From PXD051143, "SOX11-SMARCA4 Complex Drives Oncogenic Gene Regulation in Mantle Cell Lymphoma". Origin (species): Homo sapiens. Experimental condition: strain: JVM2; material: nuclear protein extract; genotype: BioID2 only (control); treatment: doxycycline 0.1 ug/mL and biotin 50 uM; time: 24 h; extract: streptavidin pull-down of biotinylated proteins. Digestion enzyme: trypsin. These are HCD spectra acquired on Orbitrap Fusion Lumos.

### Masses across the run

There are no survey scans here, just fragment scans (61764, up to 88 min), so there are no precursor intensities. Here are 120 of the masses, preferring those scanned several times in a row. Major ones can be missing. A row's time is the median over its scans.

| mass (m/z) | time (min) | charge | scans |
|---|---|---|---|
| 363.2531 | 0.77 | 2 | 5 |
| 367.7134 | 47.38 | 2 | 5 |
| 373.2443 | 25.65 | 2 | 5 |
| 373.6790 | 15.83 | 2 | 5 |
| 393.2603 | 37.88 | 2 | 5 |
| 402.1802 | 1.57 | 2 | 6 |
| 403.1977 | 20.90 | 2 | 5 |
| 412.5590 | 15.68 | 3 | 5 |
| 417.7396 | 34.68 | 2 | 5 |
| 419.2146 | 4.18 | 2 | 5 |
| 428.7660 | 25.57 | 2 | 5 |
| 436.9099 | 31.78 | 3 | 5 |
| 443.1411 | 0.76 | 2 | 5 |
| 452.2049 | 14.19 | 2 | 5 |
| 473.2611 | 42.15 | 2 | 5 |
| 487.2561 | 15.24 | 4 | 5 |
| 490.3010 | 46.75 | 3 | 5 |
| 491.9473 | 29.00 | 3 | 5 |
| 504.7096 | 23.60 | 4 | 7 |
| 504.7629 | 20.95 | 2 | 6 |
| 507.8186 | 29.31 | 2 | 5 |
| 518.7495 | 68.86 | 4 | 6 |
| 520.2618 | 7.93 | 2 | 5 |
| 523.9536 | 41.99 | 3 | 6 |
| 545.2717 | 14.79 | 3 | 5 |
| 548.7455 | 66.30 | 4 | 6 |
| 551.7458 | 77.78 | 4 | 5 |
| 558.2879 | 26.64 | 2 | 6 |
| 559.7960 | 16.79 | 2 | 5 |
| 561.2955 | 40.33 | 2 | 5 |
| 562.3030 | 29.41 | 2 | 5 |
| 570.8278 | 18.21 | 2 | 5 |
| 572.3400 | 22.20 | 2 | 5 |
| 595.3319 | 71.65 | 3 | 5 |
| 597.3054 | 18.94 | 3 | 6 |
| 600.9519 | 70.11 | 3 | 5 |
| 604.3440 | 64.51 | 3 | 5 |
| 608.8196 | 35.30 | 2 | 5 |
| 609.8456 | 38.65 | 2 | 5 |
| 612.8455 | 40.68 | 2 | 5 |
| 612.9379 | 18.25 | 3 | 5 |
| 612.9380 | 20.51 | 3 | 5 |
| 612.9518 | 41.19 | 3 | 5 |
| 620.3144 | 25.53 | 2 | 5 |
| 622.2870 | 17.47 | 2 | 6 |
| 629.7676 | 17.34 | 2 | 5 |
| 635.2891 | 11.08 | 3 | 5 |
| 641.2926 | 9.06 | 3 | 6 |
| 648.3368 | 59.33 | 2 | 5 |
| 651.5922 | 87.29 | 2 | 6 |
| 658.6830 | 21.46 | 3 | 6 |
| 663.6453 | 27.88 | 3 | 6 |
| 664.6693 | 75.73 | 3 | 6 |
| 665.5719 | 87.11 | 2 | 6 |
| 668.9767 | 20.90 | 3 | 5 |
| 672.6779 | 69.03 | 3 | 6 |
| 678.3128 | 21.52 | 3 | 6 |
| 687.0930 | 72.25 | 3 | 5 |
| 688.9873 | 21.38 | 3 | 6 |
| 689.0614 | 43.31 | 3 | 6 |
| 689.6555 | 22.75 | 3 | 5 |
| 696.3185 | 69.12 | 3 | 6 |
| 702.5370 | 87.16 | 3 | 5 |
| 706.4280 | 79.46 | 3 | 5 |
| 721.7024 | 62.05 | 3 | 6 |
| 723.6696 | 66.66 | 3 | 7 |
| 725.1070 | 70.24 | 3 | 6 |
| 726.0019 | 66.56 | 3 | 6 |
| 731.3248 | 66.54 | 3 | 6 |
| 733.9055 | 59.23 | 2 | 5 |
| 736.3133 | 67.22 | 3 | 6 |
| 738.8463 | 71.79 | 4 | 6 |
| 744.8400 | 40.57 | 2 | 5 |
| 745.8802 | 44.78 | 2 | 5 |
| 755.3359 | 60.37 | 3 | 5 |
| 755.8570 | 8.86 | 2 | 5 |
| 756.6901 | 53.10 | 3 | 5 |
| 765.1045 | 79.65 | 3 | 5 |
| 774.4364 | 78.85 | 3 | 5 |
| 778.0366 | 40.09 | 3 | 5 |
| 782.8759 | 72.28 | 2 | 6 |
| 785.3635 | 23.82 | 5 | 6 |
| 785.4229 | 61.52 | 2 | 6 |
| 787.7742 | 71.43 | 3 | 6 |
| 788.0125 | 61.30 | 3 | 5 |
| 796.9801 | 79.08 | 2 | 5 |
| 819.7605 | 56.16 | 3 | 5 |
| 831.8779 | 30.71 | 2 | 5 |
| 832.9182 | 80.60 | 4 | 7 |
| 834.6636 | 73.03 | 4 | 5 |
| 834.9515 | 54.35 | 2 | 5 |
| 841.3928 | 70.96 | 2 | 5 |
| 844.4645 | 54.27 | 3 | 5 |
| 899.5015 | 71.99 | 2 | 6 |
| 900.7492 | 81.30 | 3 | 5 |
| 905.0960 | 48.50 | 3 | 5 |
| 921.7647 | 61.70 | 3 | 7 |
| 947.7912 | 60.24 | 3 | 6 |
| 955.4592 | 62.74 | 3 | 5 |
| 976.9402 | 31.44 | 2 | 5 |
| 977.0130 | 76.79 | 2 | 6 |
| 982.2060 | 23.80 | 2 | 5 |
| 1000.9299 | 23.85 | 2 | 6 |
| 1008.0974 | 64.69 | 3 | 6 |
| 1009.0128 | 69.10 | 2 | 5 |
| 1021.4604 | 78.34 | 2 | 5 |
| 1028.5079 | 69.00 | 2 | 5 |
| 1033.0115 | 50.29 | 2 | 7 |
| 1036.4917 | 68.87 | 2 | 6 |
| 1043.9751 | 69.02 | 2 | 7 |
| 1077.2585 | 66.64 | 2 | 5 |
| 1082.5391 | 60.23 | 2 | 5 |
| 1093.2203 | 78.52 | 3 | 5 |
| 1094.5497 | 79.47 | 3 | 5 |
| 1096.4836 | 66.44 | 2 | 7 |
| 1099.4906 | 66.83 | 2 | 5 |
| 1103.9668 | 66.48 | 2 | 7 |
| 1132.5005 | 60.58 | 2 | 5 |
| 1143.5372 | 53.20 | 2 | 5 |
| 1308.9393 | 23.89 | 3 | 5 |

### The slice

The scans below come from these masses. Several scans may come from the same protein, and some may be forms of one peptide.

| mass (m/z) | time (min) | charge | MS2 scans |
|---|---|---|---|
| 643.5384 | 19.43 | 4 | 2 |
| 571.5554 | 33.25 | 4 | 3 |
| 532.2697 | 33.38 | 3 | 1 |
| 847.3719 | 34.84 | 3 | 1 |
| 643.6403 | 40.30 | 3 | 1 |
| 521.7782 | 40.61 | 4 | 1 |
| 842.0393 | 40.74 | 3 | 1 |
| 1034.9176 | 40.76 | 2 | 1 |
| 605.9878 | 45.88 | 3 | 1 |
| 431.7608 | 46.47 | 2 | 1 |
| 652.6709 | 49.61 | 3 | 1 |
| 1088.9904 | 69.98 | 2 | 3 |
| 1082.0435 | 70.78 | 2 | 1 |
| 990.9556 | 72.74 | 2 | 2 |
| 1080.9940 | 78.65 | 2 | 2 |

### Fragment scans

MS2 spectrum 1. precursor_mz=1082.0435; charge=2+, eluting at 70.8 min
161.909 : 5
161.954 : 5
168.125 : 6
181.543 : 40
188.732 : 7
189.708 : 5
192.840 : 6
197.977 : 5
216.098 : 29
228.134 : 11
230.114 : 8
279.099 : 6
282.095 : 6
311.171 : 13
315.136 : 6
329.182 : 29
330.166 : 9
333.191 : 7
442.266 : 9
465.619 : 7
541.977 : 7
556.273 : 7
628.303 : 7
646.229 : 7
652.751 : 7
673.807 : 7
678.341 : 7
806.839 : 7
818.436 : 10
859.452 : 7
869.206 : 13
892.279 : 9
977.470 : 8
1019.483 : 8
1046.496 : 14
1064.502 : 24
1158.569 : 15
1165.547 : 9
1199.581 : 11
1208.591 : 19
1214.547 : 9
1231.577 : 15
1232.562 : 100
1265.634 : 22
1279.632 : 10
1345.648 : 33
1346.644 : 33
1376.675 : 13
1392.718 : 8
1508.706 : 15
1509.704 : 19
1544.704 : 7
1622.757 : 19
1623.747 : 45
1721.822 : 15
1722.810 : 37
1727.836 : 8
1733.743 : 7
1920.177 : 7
Putative peptide: TNLIVNYLPQ(deam)NMTQDELR
How sure: 35%
Runners-up: TNLIVNYLPQN(deam)MTQDELR (30%); TNLIVNYLPQNMTQ(deam)DELR (20%)
Protein: ELAV-like protein 1 (ELAVL1, Q15717)
Marked peaks (top candidate): y10 at 1232.562, y11 +L at 1345.648, y12 +Y at 1508.706, y13 +N at 1622.757, y14 +V at 1721.822, b2 +TN at 216.098, b3 +L at 329.182, b4 +I at 442.266, b7 +VNY at 818.436, y10-H2O at 1214.547, b3-H2O at 311.171, y11 13C at 1346.644, y12 13C at 1509.704

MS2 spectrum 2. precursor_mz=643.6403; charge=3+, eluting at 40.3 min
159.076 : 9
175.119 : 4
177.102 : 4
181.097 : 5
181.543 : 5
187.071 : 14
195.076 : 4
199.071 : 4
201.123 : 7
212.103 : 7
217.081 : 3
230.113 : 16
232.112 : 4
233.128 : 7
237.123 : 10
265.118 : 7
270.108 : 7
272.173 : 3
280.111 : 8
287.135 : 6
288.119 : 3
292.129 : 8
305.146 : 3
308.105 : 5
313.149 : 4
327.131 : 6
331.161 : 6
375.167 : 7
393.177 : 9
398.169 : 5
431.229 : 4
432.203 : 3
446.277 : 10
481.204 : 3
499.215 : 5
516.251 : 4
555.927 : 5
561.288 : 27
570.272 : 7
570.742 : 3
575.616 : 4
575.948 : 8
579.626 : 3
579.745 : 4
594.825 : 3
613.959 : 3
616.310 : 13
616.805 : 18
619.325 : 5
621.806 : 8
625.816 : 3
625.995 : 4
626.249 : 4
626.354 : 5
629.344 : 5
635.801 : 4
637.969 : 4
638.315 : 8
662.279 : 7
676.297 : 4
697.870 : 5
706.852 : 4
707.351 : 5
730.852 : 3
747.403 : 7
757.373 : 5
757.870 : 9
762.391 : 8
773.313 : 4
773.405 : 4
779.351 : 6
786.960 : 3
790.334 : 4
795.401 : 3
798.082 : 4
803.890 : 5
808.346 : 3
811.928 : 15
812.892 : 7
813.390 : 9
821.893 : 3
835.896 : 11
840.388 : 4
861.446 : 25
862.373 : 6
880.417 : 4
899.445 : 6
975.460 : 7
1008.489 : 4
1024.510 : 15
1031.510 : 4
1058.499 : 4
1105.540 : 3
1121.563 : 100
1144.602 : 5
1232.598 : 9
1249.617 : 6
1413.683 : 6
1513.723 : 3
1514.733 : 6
Putative peptide: ADTQTYQPYNK(cm)DWIK
How sure: 70%
Protein: Enhancer of rudimentary homolog (ERH, P84090), if the peptide is right
Marked peaks: y3 +WIK at 446.277, y5 +K(cm)D at 747.403, y6 +N at 861.446, y6++ at 431.229, y7 +Y at 1024.510, y8 +P at 1121.563, y8++ at 561.288, y9 +Q at 1249.617, y10++ +Y at 706.852, y11 +T at 1513.723, y11++ at 757.373, b2 +AD at 187.071, b3 +T at 288.119, b7 at 808.346, y9-NH3 at 1232.598, y9-H2O++ at 616.310, y9-NH3++ at 616.805, y12-NH3++ at 812.892, b3-H2O at 270.108, b4-H2O at 398.169, b5-H2O at 499.215, b6-H2O at 662.279, b7-H2O at 790.334, b11-NH3++ at 676.297, a2 at 159.076, parent-NH3+++ at 637.969, int DT-H2O at 199.071, int TQ-H2O at 212.103, int DT at 217.081, int TQ at 230.113, int TY-CO at 237.123, int TY at 265.118, int YQ at 292.129, int TQT-H2O at 313.149, int TQT at 331.161, int PYN at 375.167, int QTY at 393.177, int PYNK(cm)DW at 862.373, y10++ 13C at 707.351, y12-NH3++ 13C at 813.390

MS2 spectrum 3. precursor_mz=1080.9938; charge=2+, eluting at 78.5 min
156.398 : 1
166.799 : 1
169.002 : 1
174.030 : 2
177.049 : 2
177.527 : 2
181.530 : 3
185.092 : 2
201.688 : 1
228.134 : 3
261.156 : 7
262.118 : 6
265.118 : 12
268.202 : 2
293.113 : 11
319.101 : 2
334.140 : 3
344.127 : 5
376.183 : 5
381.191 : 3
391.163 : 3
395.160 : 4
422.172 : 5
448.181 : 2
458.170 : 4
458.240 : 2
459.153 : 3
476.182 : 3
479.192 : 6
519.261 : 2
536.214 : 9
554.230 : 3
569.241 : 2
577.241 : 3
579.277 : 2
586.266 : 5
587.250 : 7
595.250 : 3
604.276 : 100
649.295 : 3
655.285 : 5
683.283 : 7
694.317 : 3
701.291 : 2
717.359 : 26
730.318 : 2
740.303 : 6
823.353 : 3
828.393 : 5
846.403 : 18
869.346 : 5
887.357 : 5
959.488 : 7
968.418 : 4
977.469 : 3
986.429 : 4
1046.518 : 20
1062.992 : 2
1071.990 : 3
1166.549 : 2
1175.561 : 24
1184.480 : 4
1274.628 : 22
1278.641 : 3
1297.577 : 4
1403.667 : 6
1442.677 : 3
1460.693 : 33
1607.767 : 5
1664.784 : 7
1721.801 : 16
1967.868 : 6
Putative peptide: EYFGGFGEVESIELPMDNK
How sure: 99%
Protein: Heterogeneous nuclear ribonucleoprotein D0 (HNRNPD, Q14103)
Marked peaks: y2 +NK at 261.156, y3 +D at 376.183, y5 +PM at 604.276, y6 +L at 717.359, y7 +E at 846.403, y8 +I at 959.488, y9 +S at 1046.518, y10 +E at 1175.561, y11 +V at 1274.628, y12 +E at 1403.667, y13 +G at 1460.693, y14 +F at 1607.767, y15 +G at 1664.784, y16 +G at 1721.801, b2 +EY at 293.113, b5 +FGG at 554.230, b6 +F at 701.291, b8 +GE at 887.357, b9 +V at 986.429, y5-H2O at 586.266, y5-NH3 at 587.250, y7-H2O at 828.393, y10-H2O++ at 579.277, y13-H2O at 1442.677, b3-H2O at 422.172, b4-H2O at 479.192, b5-H2O at 536.214, b6-H2O at 683.283, b7-H2O at 740.303, b8-H2O at 869.346, b9-H2O at 968.418, b11-H2O at 1184.480, b12-H2O at 1297.577, a2 at 265.118, parent-H2O++ at 1071.990, int FGG at 262.118, int FGE at 334.140, int PMD at 344.127, int GFGE at 391.163, int PMDN at 458.170

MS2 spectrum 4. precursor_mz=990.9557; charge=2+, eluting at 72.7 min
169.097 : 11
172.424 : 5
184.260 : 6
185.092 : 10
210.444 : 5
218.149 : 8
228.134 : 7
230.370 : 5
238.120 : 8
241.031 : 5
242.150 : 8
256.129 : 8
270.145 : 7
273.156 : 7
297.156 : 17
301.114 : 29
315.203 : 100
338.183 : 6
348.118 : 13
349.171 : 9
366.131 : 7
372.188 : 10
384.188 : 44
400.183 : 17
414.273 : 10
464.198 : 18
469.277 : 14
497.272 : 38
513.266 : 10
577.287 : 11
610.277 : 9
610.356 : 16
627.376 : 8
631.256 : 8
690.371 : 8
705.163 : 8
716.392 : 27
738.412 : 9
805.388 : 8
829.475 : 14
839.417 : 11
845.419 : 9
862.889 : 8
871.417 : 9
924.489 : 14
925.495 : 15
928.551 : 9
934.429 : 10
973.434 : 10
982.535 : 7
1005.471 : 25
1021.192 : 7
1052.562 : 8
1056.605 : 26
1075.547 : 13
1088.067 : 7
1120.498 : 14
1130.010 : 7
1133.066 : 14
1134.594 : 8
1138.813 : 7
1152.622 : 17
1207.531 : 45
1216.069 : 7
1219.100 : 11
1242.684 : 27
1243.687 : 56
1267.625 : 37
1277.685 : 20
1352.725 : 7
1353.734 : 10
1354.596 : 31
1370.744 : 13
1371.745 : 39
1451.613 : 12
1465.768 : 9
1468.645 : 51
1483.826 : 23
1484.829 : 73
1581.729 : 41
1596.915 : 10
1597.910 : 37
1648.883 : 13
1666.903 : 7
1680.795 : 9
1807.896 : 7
Putative peptide: GDQVLNFSDAEDLIDDSK
How sure: 99%
Protein: Microspherule protein 1 (MCRS1, Q96EZ8)
Marked peaks: y3 +DSK at 349.171, y4 +D at 464.198, y5 +I at 577.287, y6 +L at 690.371, y7 +D at 805.388, y8 +E at 934.429, y9 +A at 1005.471, y10 +D at 1120.498, y11 +S at 1207.531, y12 +F at 1354.596, y13 +N at 1468.645, y14 +L at 1581.729, y15 +V at 1680.795, b3 +GDQ at 301.114, b4 +V at 400.183, b5 +L at 513.266, y13-NH3 at 1451.613, b6-NH3 at 610.277, a4 at 372.188
Probably mixed in: SPAQILQWQVLSNTVPAK, charge 2, m/z 990.55; its peaks: b2 at 185.092, y2 at 218.149, b3 at 256.129, y3 at 315.203, b4 at 384.188, y4 at 414.273, b5 at 497.272, b6 at 610.356, y7 at 716.392, b7 at 738.412, y8 at 829.475, b8 at 924.489, y9 at 928.551, y10 at 1056.605, y11 at 1242.684, y12 at 1370.744, b13 at 1465.768, y13 at 1483.826, y14 at 1596.915

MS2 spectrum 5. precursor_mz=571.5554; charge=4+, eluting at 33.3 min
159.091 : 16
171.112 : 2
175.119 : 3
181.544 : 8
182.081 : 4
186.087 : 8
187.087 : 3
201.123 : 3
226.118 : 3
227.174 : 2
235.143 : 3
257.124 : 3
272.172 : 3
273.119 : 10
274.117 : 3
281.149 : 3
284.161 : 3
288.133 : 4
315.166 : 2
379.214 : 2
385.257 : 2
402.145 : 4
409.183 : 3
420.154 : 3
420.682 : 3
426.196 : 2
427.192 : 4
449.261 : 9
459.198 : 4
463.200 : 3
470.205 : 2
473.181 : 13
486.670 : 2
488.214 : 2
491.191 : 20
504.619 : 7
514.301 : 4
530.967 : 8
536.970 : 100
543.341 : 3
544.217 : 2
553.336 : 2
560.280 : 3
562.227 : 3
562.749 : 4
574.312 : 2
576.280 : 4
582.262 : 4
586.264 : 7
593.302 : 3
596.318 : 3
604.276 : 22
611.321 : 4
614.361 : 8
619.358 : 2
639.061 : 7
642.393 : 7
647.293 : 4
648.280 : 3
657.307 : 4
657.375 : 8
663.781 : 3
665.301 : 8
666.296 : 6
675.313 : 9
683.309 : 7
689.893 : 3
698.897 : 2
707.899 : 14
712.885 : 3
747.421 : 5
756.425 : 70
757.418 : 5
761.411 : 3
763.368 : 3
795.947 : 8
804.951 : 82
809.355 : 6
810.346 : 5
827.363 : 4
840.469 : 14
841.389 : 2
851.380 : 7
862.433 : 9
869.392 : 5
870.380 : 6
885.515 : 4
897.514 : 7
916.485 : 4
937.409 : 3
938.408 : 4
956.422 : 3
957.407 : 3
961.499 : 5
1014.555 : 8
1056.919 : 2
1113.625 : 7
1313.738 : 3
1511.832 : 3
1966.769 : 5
Putative peptide: SM(ox)GGAAIAPPTSLVEKDKELPR
How sure: 99%
Protein: Splicing factor 45 (RBM17, Q96I25)
Marked peaks: y1 +R at 175.119, y2 +P at 272.172, y3 +L at 385.257, y4 +E at 514.301, y5 +K at 642.393, y6 +D at 757.418, y6++ at 379.214, y7 +K at 885.515, y8 +E at 1014.555, y9 +V at 1113.625, y11 +SL at 1313.738, y11++ at 657.375, y12++ +T at 707.899, y13 +P at 1511.832, y13++ at 756.425, y13+++ at 504.619, y14++ +P at 804.951, y14+++ at 536.970, y15++ +A at 840.469, b5 at 420.154, b6 +A at 491.191, b7 +I at 604.276, b8 +A at 675.313, y12-H2O++ at 698.897, y13-H2O++ at 747.421, y14-H2O++ at 795.947, b5-H2O at 402.145, b6-CH4SO at 427.192, b6-H2O at 473.181, b7-H2O at 586.264, b8-H2O at 657.307, a6 at 463.200, a7 at 576.280, int GGA at 186.087, int SL at 201.123, int GGAA at 257.124

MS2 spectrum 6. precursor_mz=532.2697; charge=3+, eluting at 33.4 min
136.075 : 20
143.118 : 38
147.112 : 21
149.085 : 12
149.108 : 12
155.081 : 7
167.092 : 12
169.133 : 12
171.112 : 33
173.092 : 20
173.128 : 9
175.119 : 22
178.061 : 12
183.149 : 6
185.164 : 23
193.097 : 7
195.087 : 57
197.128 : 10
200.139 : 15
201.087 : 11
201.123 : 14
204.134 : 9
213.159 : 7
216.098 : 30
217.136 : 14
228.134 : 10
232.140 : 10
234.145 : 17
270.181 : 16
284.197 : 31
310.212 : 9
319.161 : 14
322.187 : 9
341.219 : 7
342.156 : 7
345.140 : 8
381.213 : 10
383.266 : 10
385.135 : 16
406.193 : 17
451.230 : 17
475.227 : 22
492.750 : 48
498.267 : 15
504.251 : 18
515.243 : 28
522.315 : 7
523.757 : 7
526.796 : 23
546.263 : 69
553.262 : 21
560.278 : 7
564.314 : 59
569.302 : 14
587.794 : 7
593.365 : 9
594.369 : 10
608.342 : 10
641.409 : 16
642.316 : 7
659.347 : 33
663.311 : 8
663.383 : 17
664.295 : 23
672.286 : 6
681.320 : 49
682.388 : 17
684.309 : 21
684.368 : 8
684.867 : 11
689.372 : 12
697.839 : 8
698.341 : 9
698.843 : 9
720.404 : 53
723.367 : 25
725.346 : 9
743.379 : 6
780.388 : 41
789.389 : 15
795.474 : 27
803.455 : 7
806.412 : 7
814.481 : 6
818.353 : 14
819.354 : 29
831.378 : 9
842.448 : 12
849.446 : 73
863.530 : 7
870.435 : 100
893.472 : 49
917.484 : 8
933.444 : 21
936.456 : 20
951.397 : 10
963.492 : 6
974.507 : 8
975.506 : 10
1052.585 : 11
Putative peptide: LKNNGDFFIANEGR
How sure: 90%
Protein: Microspherule protein 1 (MCRS1, Q96EZ8)
Marked peaks: y1 +R at 175.119, y2 +G at 232.140, y4 +NE at 475.227, y5 +A at 546.263, y6 +I at 659.347, y7 +F at 806.412, b6 at 642.316, b7 +F at 789.389, b8 +F at 936.456
Probably mixed in: TNEGVIEFR, charge 2, m/z 532.77; its peaks: b2 at 216.098, y2 at 322.187, b3 at 345.140, y3 at 451.230, y4 at 564.314, y5 at 663.383, y6 at 720.404, y7 at 849.446, y8 at 963.492

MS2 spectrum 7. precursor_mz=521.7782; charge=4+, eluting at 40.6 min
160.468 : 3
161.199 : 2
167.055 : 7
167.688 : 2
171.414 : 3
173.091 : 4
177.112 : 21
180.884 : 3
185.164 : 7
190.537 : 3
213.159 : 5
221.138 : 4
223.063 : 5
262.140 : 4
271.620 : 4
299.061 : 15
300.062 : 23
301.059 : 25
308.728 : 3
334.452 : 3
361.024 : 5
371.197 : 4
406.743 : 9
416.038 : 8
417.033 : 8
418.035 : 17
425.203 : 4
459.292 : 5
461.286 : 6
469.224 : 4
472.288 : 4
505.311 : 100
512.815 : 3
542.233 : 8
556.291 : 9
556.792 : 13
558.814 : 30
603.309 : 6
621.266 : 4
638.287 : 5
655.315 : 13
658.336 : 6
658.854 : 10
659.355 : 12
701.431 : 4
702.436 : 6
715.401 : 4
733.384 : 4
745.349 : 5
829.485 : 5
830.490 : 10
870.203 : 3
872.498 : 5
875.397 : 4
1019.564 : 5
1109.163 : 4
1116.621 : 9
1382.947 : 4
Putative peptide: NNQGQLIAEPFYHLPSKK
How sure: 90%
Protein: Protein polybromo-1 (PBRM1, Q86U86)
Marked peaks: y4 at 459.292, y7 +YHL at 872.498, y8 +F at 1019.564, y9 +P at 1116.621, y9++ at 558.814, y11++ +AE at 658.854, y12++ +I at 715.401, b5 at 542.233, b6 +L at 655.315, b6-NH3 at 638.287, y11++ 13C at 659.355

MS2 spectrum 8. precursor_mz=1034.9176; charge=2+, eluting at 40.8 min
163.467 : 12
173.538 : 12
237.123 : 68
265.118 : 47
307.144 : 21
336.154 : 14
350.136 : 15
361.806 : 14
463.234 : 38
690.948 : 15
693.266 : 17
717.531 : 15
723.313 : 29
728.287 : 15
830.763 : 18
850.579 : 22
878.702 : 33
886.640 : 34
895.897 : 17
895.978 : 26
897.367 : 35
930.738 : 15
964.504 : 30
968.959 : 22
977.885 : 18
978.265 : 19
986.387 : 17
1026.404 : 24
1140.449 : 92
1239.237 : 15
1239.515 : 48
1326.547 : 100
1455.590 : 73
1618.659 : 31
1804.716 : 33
Putative peptide: TYADYESVNEC(pam)MEGVC(cam)K
How sure: 90%
Protein: Enhancer of rudimentary homolog (ERH, P84090)
Marked peaks: y2 +C(cam)K at 307.144, y4 +GV at 463.234, y6 +ME at 723.313, y7 +C(pam) at 897.367, y8 +E at 1026.404, y9 +N at 1140.449, y10 +V at 1239.515, y11 +S at 1326.547, y12 +E at 1455.590, y13 +Y at 1618.659, y15 +AD at 1804.716, b2 +TY at 265.118, b3 +A at 336.154, a2 at 237.123, int YAD at 350.136

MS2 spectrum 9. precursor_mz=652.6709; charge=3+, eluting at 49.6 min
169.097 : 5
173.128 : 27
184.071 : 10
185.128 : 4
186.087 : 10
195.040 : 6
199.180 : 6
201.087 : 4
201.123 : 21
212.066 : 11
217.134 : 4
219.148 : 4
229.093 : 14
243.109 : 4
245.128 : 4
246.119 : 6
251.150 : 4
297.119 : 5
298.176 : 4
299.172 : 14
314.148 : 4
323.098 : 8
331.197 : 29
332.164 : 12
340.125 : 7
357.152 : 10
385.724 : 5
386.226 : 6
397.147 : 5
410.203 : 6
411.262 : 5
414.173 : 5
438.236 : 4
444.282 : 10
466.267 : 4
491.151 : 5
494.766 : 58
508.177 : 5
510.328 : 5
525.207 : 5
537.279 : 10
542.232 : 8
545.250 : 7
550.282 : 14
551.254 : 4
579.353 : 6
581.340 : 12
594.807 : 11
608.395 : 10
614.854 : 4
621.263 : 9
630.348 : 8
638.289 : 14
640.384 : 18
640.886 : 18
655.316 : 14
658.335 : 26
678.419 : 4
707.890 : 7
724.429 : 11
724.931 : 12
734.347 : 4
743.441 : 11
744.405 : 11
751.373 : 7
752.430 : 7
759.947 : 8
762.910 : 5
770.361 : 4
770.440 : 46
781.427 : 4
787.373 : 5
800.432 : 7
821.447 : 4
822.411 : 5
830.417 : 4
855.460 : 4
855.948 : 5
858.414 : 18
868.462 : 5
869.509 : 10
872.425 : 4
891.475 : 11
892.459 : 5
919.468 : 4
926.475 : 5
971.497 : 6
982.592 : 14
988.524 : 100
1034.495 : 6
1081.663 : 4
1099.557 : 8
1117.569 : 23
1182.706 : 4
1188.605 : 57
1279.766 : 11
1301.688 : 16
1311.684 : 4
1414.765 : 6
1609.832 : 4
Relative to scan 7, the neutral mass is about 128.09 Da lighter. Recurring here: that scan's b5 and b6. Moved by the same mass, divided by the ion's charge: scan 7's y4 to 331.197 (y3 here), y7 to 744.405 (y6 here), y8 to 891.475 (y7 here), y9 to 988.524 (y8 here), y9++ to 494.766 (y8++ here).
Putative peptide: NNQGQLIAEPFYHLPSK
How sure: 99%
Protein: Protein polybromo-1 (PBRM1, Q86U86)
Marked peaks: y3 +PSK at 331.197, y4 +L at 444.282, y5 +H at 581.340, y6 +Y at 744.405, y7 +F at 891.475, y8 +P at 988.524, y8++ at 494.766, y9 +E at 1117.569, y10 +A at 1188.605, y10++ at 594.807, y11 +I at 1301.688, y12 +L at 1414.765, y12++ at 707.890, y14++ +GQ at 800.432, b2 +NN at 229.093, b3 +Q at 357.152, b4 +G at 414.173, b5 +Q at 542.232, b6 +L at 655.316, y8-NH3 at 971.497, y9-H2O at 1099.557, y9-H2O++ at 550.282, y13-H2O++ at 762.910, y15-H2O++ at 855.460, y15-NH3++ at 855.948, b2-NH3 at 212.066, b3-NH3 at 340.125, b4-NH3 at 397.147, b5-NH3 at 525.207, b6-NH3 at 638.289, b7-NH3 at 751.373, b8-NH3 at 822.411, int IA at 185.128, int QG at 186.087, int AE at 201.087, int PF-CO at 217.134, int NQ at 243.109, int PF at 245.128, int HL at 251.150, int LPS at 298.176, int GQL at 299.172, int QGQ at 314.148, int PFYH at 545.250, int PFYHL at 658.335

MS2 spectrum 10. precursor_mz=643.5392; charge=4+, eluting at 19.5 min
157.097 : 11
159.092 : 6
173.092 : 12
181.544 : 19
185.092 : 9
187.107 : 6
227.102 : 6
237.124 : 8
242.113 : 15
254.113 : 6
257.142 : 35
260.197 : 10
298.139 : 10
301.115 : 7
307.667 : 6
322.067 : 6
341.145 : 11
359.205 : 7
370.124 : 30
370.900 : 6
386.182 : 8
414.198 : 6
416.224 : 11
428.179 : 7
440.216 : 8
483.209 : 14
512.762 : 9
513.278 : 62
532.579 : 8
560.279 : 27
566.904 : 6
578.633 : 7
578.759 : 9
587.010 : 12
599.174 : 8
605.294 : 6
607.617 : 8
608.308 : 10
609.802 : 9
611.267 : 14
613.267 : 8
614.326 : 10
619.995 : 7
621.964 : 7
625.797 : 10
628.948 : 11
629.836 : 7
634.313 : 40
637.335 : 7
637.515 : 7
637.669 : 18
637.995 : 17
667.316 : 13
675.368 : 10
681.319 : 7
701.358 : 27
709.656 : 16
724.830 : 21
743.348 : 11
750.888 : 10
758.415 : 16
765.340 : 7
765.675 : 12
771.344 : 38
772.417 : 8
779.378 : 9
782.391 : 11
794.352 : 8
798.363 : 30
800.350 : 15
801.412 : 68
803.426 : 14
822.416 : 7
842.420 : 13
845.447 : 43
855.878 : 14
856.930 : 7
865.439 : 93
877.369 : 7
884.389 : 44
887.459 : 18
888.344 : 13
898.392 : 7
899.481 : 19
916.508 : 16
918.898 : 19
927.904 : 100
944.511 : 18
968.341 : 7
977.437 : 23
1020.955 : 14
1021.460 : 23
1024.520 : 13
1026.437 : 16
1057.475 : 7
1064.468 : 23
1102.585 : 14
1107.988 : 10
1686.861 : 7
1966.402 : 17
Putative peptide: ATSPSSSVSGDFDDGHHSVSTPGPSR
How sure: 99%
Protein: Protein polybromo-1 (PBRM1, Q86U86)
Marked peaks: y3 +PSR at 359.205, y4 +G at 416.224, y5 +P at 513.278, y5++ at 257.142, y6 +T at 614.326, y6++ at 307.667, y7 +S at 701.358, y9 +SV at 887.459, y10 +H at 1024.520, y10++ at 512.762, y12++ +GH at 609.802, y13++ +D at 667.316, y14++ +D at 724.830, y15++ +F at 798.363, y15+++ at 532.579, y16++ +D at 855.878, y17++ +G at 884.389, y18++ +S at 927.904, y19++ +V at 977.437, y20++ +S at 1020.955, y21++ +S at 1064.468, y22++ +S at 1107.988, y23+++ +P at 771.344, y23++++ at 578.759, y24+++ +S at 800.350, b2 +AT at 173.092, y18-H2O++ at 918.898, b3-H2O at 242.113, y20++ 13C at 1021.460
Probably mixed in: ALSAVSAQAAAAQK, charge 2, m/z 643.86; its peaks: y8 at 758.415, y9 at 845.447, y10 at 944.511, y12 at 1102.585

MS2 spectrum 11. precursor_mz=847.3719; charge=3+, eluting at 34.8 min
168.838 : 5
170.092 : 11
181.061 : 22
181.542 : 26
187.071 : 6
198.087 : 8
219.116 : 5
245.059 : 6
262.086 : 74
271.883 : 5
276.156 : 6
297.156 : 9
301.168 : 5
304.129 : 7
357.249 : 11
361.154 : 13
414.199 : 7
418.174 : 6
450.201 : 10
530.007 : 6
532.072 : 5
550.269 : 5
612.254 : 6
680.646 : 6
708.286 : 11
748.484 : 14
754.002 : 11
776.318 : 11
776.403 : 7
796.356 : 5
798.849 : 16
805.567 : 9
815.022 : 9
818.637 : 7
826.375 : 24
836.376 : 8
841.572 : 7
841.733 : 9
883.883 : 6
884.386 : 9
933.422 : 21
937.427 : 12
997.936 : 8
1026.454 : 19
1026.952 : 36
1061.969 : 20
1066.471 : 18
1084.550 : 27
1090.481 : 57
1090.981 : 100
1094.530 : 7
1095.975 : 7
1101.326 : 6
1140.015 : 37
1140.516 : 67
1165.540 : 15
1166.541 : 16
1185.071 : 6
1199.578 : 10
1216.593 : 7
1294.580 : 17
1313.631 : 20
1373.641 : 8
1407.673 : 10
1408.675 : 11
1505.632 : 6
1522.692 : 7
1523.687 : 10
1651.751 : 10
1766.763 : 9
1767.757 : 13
Putative peptide: NM(ox)VGAGEVDEDLEVETKEEC(pam)EK
How sure: 90%
Protein: Splicing factor 45 (RBM17, Q96I25)
Marked peaks: y2 +EK at 276.156, y3 +C(pam) at 450.201, y5 +EE at 708.286, y6 +K at 836.376, y7 +T at 937.427, y8 +E at 1066.471, y9 +V at 1165.540, y10 +E at 1294.580, y11 +L at 1407.673, y12 +D at 1522.692, y13++ +E at 826.375, y14 +D at 1766.763, y14++ at 883.883, y15++ +V at 933.422, y16++ +E at 997.936, y17++ +G at 1026.454, y18++ +A at 1061.969, y19++ +G at 1090.481, y20++ +V at 1140.015, b2 +NM(ox) at 262.086, b3 +V at 361.154, b4 +G at 418.174, b2-CH4SO at 198.087, b2-NH3 at 245.059, b3-CH4SO at 297.156, int GE at 187.071, y14++ 13C at 884.386, y17++ 13C at 1026.952, y19++ 13C at 1090.981, y20++ 13C at 1140.516, y9 13C at 1166.541, y11 13C at 1408.675, y12 13C at 1523.687, y14 13C at 1767.757

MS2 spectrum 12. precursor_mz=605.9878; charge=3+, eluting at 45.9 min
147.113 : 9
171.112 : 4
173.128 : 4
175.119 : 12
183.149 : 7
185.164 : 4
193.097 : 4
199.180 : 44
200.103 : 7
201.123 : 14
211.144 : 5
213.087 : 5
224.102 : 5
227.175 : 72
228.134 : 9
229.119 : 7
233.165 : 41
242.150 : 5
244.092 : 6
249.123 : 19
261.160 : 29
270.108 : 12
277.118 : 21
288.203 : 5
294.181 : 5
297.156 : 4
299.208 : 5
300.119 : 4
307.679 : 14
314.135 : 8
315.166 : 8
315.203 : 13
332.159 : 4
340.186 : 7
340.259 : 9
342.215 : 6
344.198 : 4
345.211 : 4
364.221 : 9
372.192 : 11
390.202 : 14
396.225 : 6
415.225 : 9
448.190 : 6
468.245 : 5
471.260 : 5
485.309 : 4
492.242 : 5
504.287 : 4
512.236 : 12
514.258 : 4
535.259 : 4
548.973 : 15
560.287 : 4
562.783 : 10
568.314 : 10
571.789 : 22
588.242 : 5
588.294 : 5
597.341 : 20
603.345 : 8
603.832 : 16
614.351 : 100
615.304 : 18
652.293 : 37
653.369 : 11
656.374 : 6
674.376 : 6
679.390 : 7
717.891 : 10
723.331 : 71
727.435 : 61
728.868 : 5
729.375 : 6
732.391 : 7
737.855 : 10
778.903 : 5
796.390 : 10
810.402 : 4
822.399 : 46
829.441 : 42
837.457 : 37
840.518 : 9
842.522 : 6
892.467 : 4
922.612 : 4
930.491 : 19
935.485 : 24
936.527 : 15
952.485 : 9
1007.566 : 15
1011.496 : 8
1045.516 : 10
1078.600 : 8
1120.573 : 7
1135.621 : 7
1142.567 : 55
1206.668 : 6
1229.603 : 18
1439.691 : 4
Putative peptide: IFVGGLSPDTPEEK(cm)IR
How sure: 75%
Protein: Heterogeneous nuclear ribonucleoprotein D0 (HNRNPD, Q14103), if the peptide is right
Marked peaks: y1 +R at 175.119, y2 +I at 288.203, y4 +EK(cm) at 603.345, y5 +E at 732.391, y6 +P at 829.441, y6++ at 415.225, y7 +T at 930.491, y8 +D at 1045.516, y9 +P at 1142.567, y9++ at 571.789, y10 +S at 1229.603, y10++ at 615.304, y13++ +GGL at 728.868, b2 +IF at 261.160, y8-H2O++ at 514.258, y9-H2O++ at 562.783, y13-NH3 at 1439.691, b3-H2O at 342.215, b7-H2O at 656.374, a2 at 233.165, int GGL at 228.134, int SPD at 300.119, int PDT at 314.135, int GGLS at 315.166, y13++ 13C at 729.375

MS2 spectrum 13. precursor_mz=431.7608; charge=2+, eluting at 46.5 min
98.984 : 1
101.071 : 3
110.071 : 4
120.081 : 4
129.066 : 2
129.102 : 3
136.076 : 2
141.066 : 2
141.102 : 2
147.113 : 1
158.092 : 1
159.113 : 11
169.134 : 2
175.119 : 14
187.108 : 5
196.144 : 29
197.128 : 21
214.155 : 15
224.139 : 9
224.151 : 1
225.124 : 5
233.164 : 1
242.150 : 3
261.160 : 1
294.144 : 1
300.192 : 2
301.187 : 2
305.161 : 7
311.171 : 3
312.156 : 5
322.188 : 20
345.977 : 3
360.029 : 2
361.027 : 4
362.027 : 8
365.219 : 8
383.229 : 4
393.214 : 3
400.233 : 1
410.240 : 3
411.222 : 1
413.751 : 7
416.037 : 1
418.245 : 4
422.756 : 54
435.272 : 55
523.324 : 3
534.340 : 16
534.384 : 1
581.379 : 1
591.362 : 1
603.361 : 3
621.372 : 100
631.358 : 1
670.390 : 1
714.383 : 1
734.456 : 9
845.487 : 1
Putative peptide: QLSVLFR
How sure: 99%
Protein: Mediator of RNA polymerase II transcription subunit 30 (MED30, Q96HR3)
Marked peaks: y1 +R at 175.119, y2 +F at 322.188, y3 +L at 435.272, y4 +V at 534.340, y5 +S at 621.372, y6 +L at 734.456, b2 +QL at 242.150, y1-NH3 at 158.092, y2-NH3 at 305.161, y3-NH3 at 418.245, y5-H2O at 603.361, b2-H2O at 224.139, b2-NH3 at 225.124, b3-H2O at 311.171, b3-NH3 at 312.156, b4-H2O at 410.240, b4-NH3 at 411.222, b5-H2O at 523.324, b6-H2O at 670.390, a1 at 101.071, a2 at 214.155, a3 at 301.187, parent-H2O++ at 422.756, int SV-CO at 159.113, int SV at 187.108, int LF-CO at 233.164, int LF at 261.160, int LSV at 300.192, imm F at 120.081

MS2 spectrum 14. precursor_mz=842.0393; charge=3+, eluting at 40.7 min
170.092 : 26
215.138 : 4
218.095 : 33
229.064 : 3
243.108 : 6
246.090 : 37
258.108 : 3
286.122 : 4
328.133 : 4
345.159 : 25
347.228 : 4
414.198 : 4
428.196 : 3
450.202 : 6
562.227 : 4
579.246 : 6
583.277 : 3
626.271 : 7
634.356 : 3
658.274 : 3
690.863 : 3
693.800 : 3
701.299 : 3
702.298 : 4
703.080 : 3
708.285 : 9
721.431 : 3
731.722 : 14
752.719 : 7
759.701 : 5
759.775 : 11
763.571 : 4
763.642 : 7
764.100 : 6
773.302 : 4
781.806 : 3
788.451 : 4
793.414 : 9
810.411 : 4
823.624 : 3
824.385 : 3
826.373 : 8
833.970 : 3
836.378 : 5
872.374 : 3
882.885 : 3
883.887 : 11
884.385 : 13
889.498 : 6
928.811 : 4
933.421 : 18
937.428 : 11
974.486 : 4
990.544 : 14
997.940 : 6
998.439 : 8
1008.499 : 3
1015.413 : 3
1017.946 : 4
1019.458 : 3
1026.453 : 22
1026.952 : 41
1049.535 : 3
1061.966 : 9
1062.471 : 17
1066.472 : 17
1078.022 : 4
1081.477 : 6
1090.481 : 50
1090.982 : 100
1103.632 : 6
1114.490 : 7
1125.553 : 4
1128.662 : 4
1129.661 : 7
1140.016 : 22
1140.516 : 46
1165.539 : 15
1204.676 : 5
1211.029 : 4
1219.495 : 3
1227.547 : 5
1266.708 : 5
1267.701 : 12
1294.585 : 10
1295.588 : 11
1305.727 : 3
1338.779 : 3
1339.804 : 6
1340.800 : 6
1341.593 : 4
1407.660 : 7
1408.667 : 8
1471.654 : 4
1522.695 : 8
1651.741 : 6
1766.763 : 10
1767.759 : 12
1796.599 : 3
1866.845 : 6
Relative to scan 11, the neutral mass is about 16.00 Da lighter. Shared peaks include that scan's y14, y14++, y15++, y16++, y17++, y18++, y19++ and y20++. Moved by the same mass: scan 11's b2 to 246.090, b3 to 345.159.
Putative peptide: NMVGAGEVDEDLEVETKEEC(cam)E(me)K
How sure: 75%
Runners-up: NMVGAGEVDEDLEVETKEEC(cam)EK(me) (10%)
Protein: Splicing factor 45 (RBM17, Q96I25)
Marked peaks (top candidate): y3 +C(cam)E(me)K at 450.202, y4 +E at 579.246, y5 +E at 708.285, y6 +K at 836.378, y7 +T at 937.428, y8 +E at 1066.472, y9 +V at 1165.539, y9++ at 583.277, y10 +E at 1294.585, y11 +L at 1407.660, y12 +D at 1522.695, y13 +E at 1651.741, y13++ at 826.373, y14 +D at 1766.763, y14++ at 883.887, y15++ +V at 933.421, y16++ +E at 997.940, y17++ +G at 1026.453, y18++ +A at 1061.966, y19++ +G at 1090.481, y20++ +V at 1140.016, b2 +NM at 246.090, b3 +V at 345.159, y17-NH3++ at 1017.946, y19-H2O++ at 1081.477, b2-NH3 at 229.064, b3-NH3 at 328.133, a2 at 218.095, int AGE at 258.108, y14++ 13C at 884.385, y16++ 13C at 998.439, y17++ 13C at 1026.952, y18++ 13C at 1062.471, y19++ 13C at 1090.982, y20++ 13C at 1140.516, y10 13C at 1295.588, y11 13C at 1408.667, y14 13C at 1767.759

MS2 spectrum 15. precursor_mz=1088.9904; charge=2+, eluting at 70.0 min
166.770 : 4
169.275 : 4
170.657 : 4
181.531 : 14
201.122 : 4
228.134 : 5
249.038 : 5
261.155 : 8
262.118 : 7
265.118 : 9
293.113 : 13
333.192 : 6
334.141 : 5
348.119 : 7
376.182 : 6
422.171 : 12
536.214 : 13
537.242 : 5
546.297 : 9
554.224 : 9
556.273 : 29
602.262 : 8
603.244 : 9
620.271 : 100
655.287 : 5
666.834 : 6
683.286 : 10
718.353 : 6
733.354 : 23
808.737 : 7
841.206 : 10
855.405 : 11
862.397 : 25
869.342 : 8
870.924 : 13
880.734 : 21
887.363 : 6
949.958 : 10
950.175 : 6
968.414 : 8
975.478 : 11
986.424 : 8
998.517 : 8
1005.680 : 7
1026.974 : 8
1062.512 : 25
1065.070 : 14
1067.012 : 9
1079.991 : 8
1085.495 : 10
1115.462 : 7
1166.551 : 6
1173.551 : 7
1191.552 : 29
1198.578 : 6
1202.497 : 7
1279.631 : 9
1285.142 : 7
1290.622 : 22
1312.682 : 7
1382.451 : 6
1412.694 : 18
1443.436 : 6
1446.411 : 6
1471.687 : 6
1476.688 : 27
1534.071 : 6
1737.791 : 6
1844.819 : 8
Relative to scan 3, the neutral mass is about 15.99 Da heavier. The peaks in common include scan 3's b2, b5, b8, b9, y2 and y3. Shifted by that mass: scan 3's y5 to 620.271, y6 to 733.354, y7 to 862.397, y8 to 975.478, y9 to 1062.512.
Putative peptide: EYFGGFGEVESIELPM(ox)DNK
How sure: 99%
Protein: Heterogeneous nuclear ribonucleoprotein D0 (HNRNPD, Q14103)
Marked peaks: y2 +NK at 261.155, y3 +D at 376.182, y5 +PM(ox) at 620.271, y6 +L at 733.354, y7 +E at 862.397, y8 +I at 975.478, y9 +S at 1062.512, y10 +E at 1191.552, y11 +V at 1290.622, y13 +GE at 1476.688, y16 +GGF at 1737.791, b2 +EY at 293.113, b5 +FGG at 554.224, b8 +FGE at 887.363, b9 +V at 986.424, b10 +E at 1115.462, b11 +S at 1202.497, y5-CH4SO at 556.273, y5-H2O at 602.262, y5-NH3 at 603.244, y9-CH4SO at 998.517, y10-H2O at 1173.551, y13-CH4SO at 1412.694, b3-H2O at 422.171, b5-H2O at 536.214, b6-H2O at 683.286, b8-H2O at 869.342, b9-H2O at 968.414, a2 at 265.118, parent-H2O++ at 1079.991, int SI at 201.122, int FGG at 262.118, int FGE at 334.141

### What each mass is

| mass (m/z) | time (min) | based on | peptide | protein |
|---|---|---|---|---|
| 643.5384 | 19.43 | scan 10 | ATSPSSSVSGDFDDGHHSVSTPGPSR | PBRM1 |
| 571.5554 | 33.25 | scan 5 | SM(ox)GGAAIAPPTSLVEKDKELPR | RBM17 |
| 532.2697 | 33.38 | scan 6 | LKNNGDFFIANEGR | MCRS1 |
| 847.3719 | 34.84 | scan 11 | NM(ox)VGAGEVDEDLEVETKEEC(pam)EK | RBM17 |
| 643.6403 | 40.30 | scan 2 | ADTQTYQPYNK(cm)DWIK (uncertain) | ERH, if the peptide is right |
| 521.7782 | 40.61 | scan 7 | NNQGQLIAEPFYHLPSKK | PBRM1 |
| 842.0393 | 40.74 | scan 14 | NMVGAGEVDEDLEVETKEEC(cam)E(me)K (site uncertain) | RBM17 |
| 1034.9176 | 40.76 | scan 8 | TYADYESVNEC(pam)MEGVC(cam)K | ERH |
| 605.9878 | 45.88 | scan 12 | IFVGGLSPDTPEEK(cm)IR (uncertain) | HNRNPD, if the peptide is right |
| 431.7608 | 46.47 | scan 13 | QLSVLFR | MED30 |
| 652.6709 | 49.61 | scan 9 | NNQGQLIAEPFYHLPSK | PBRM1 |
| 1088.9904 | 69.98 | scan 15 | EYFGGFGEVESIELPM(ox)DNK | HNRNPD |
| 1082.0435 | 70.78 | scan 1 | TNLIVNYLPQ(deam)NMTQDELR (site uncertain) | ELAVL1 |
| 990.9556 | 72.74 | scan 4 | GDQVLNFSDAEDLIDDSK | MCRS1 |
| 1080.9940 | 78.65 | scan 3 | EYFGGFGEVESIELPMDNK | HNRNPD |

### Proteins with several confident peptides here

- Scans 4 and 6: 2 peptides of Microspherule protein 1 (MCRS1, Q96EZ8). These scans cover residues 275-292 and 396-409 of its 462 residues.
- Scans 5, 11 and 14: 2 peptides of Splicing factor 45 (RBM17, Q96I25). These scans cover residues 169-190 and 311-332 of its 401 residues.
- Scans 7, 9 and 10: 3 peptides of Protein polybromo-1 (PBRM1, Q86U86). These scans cover residues 8-33 and 398-415 of its 1689 residues.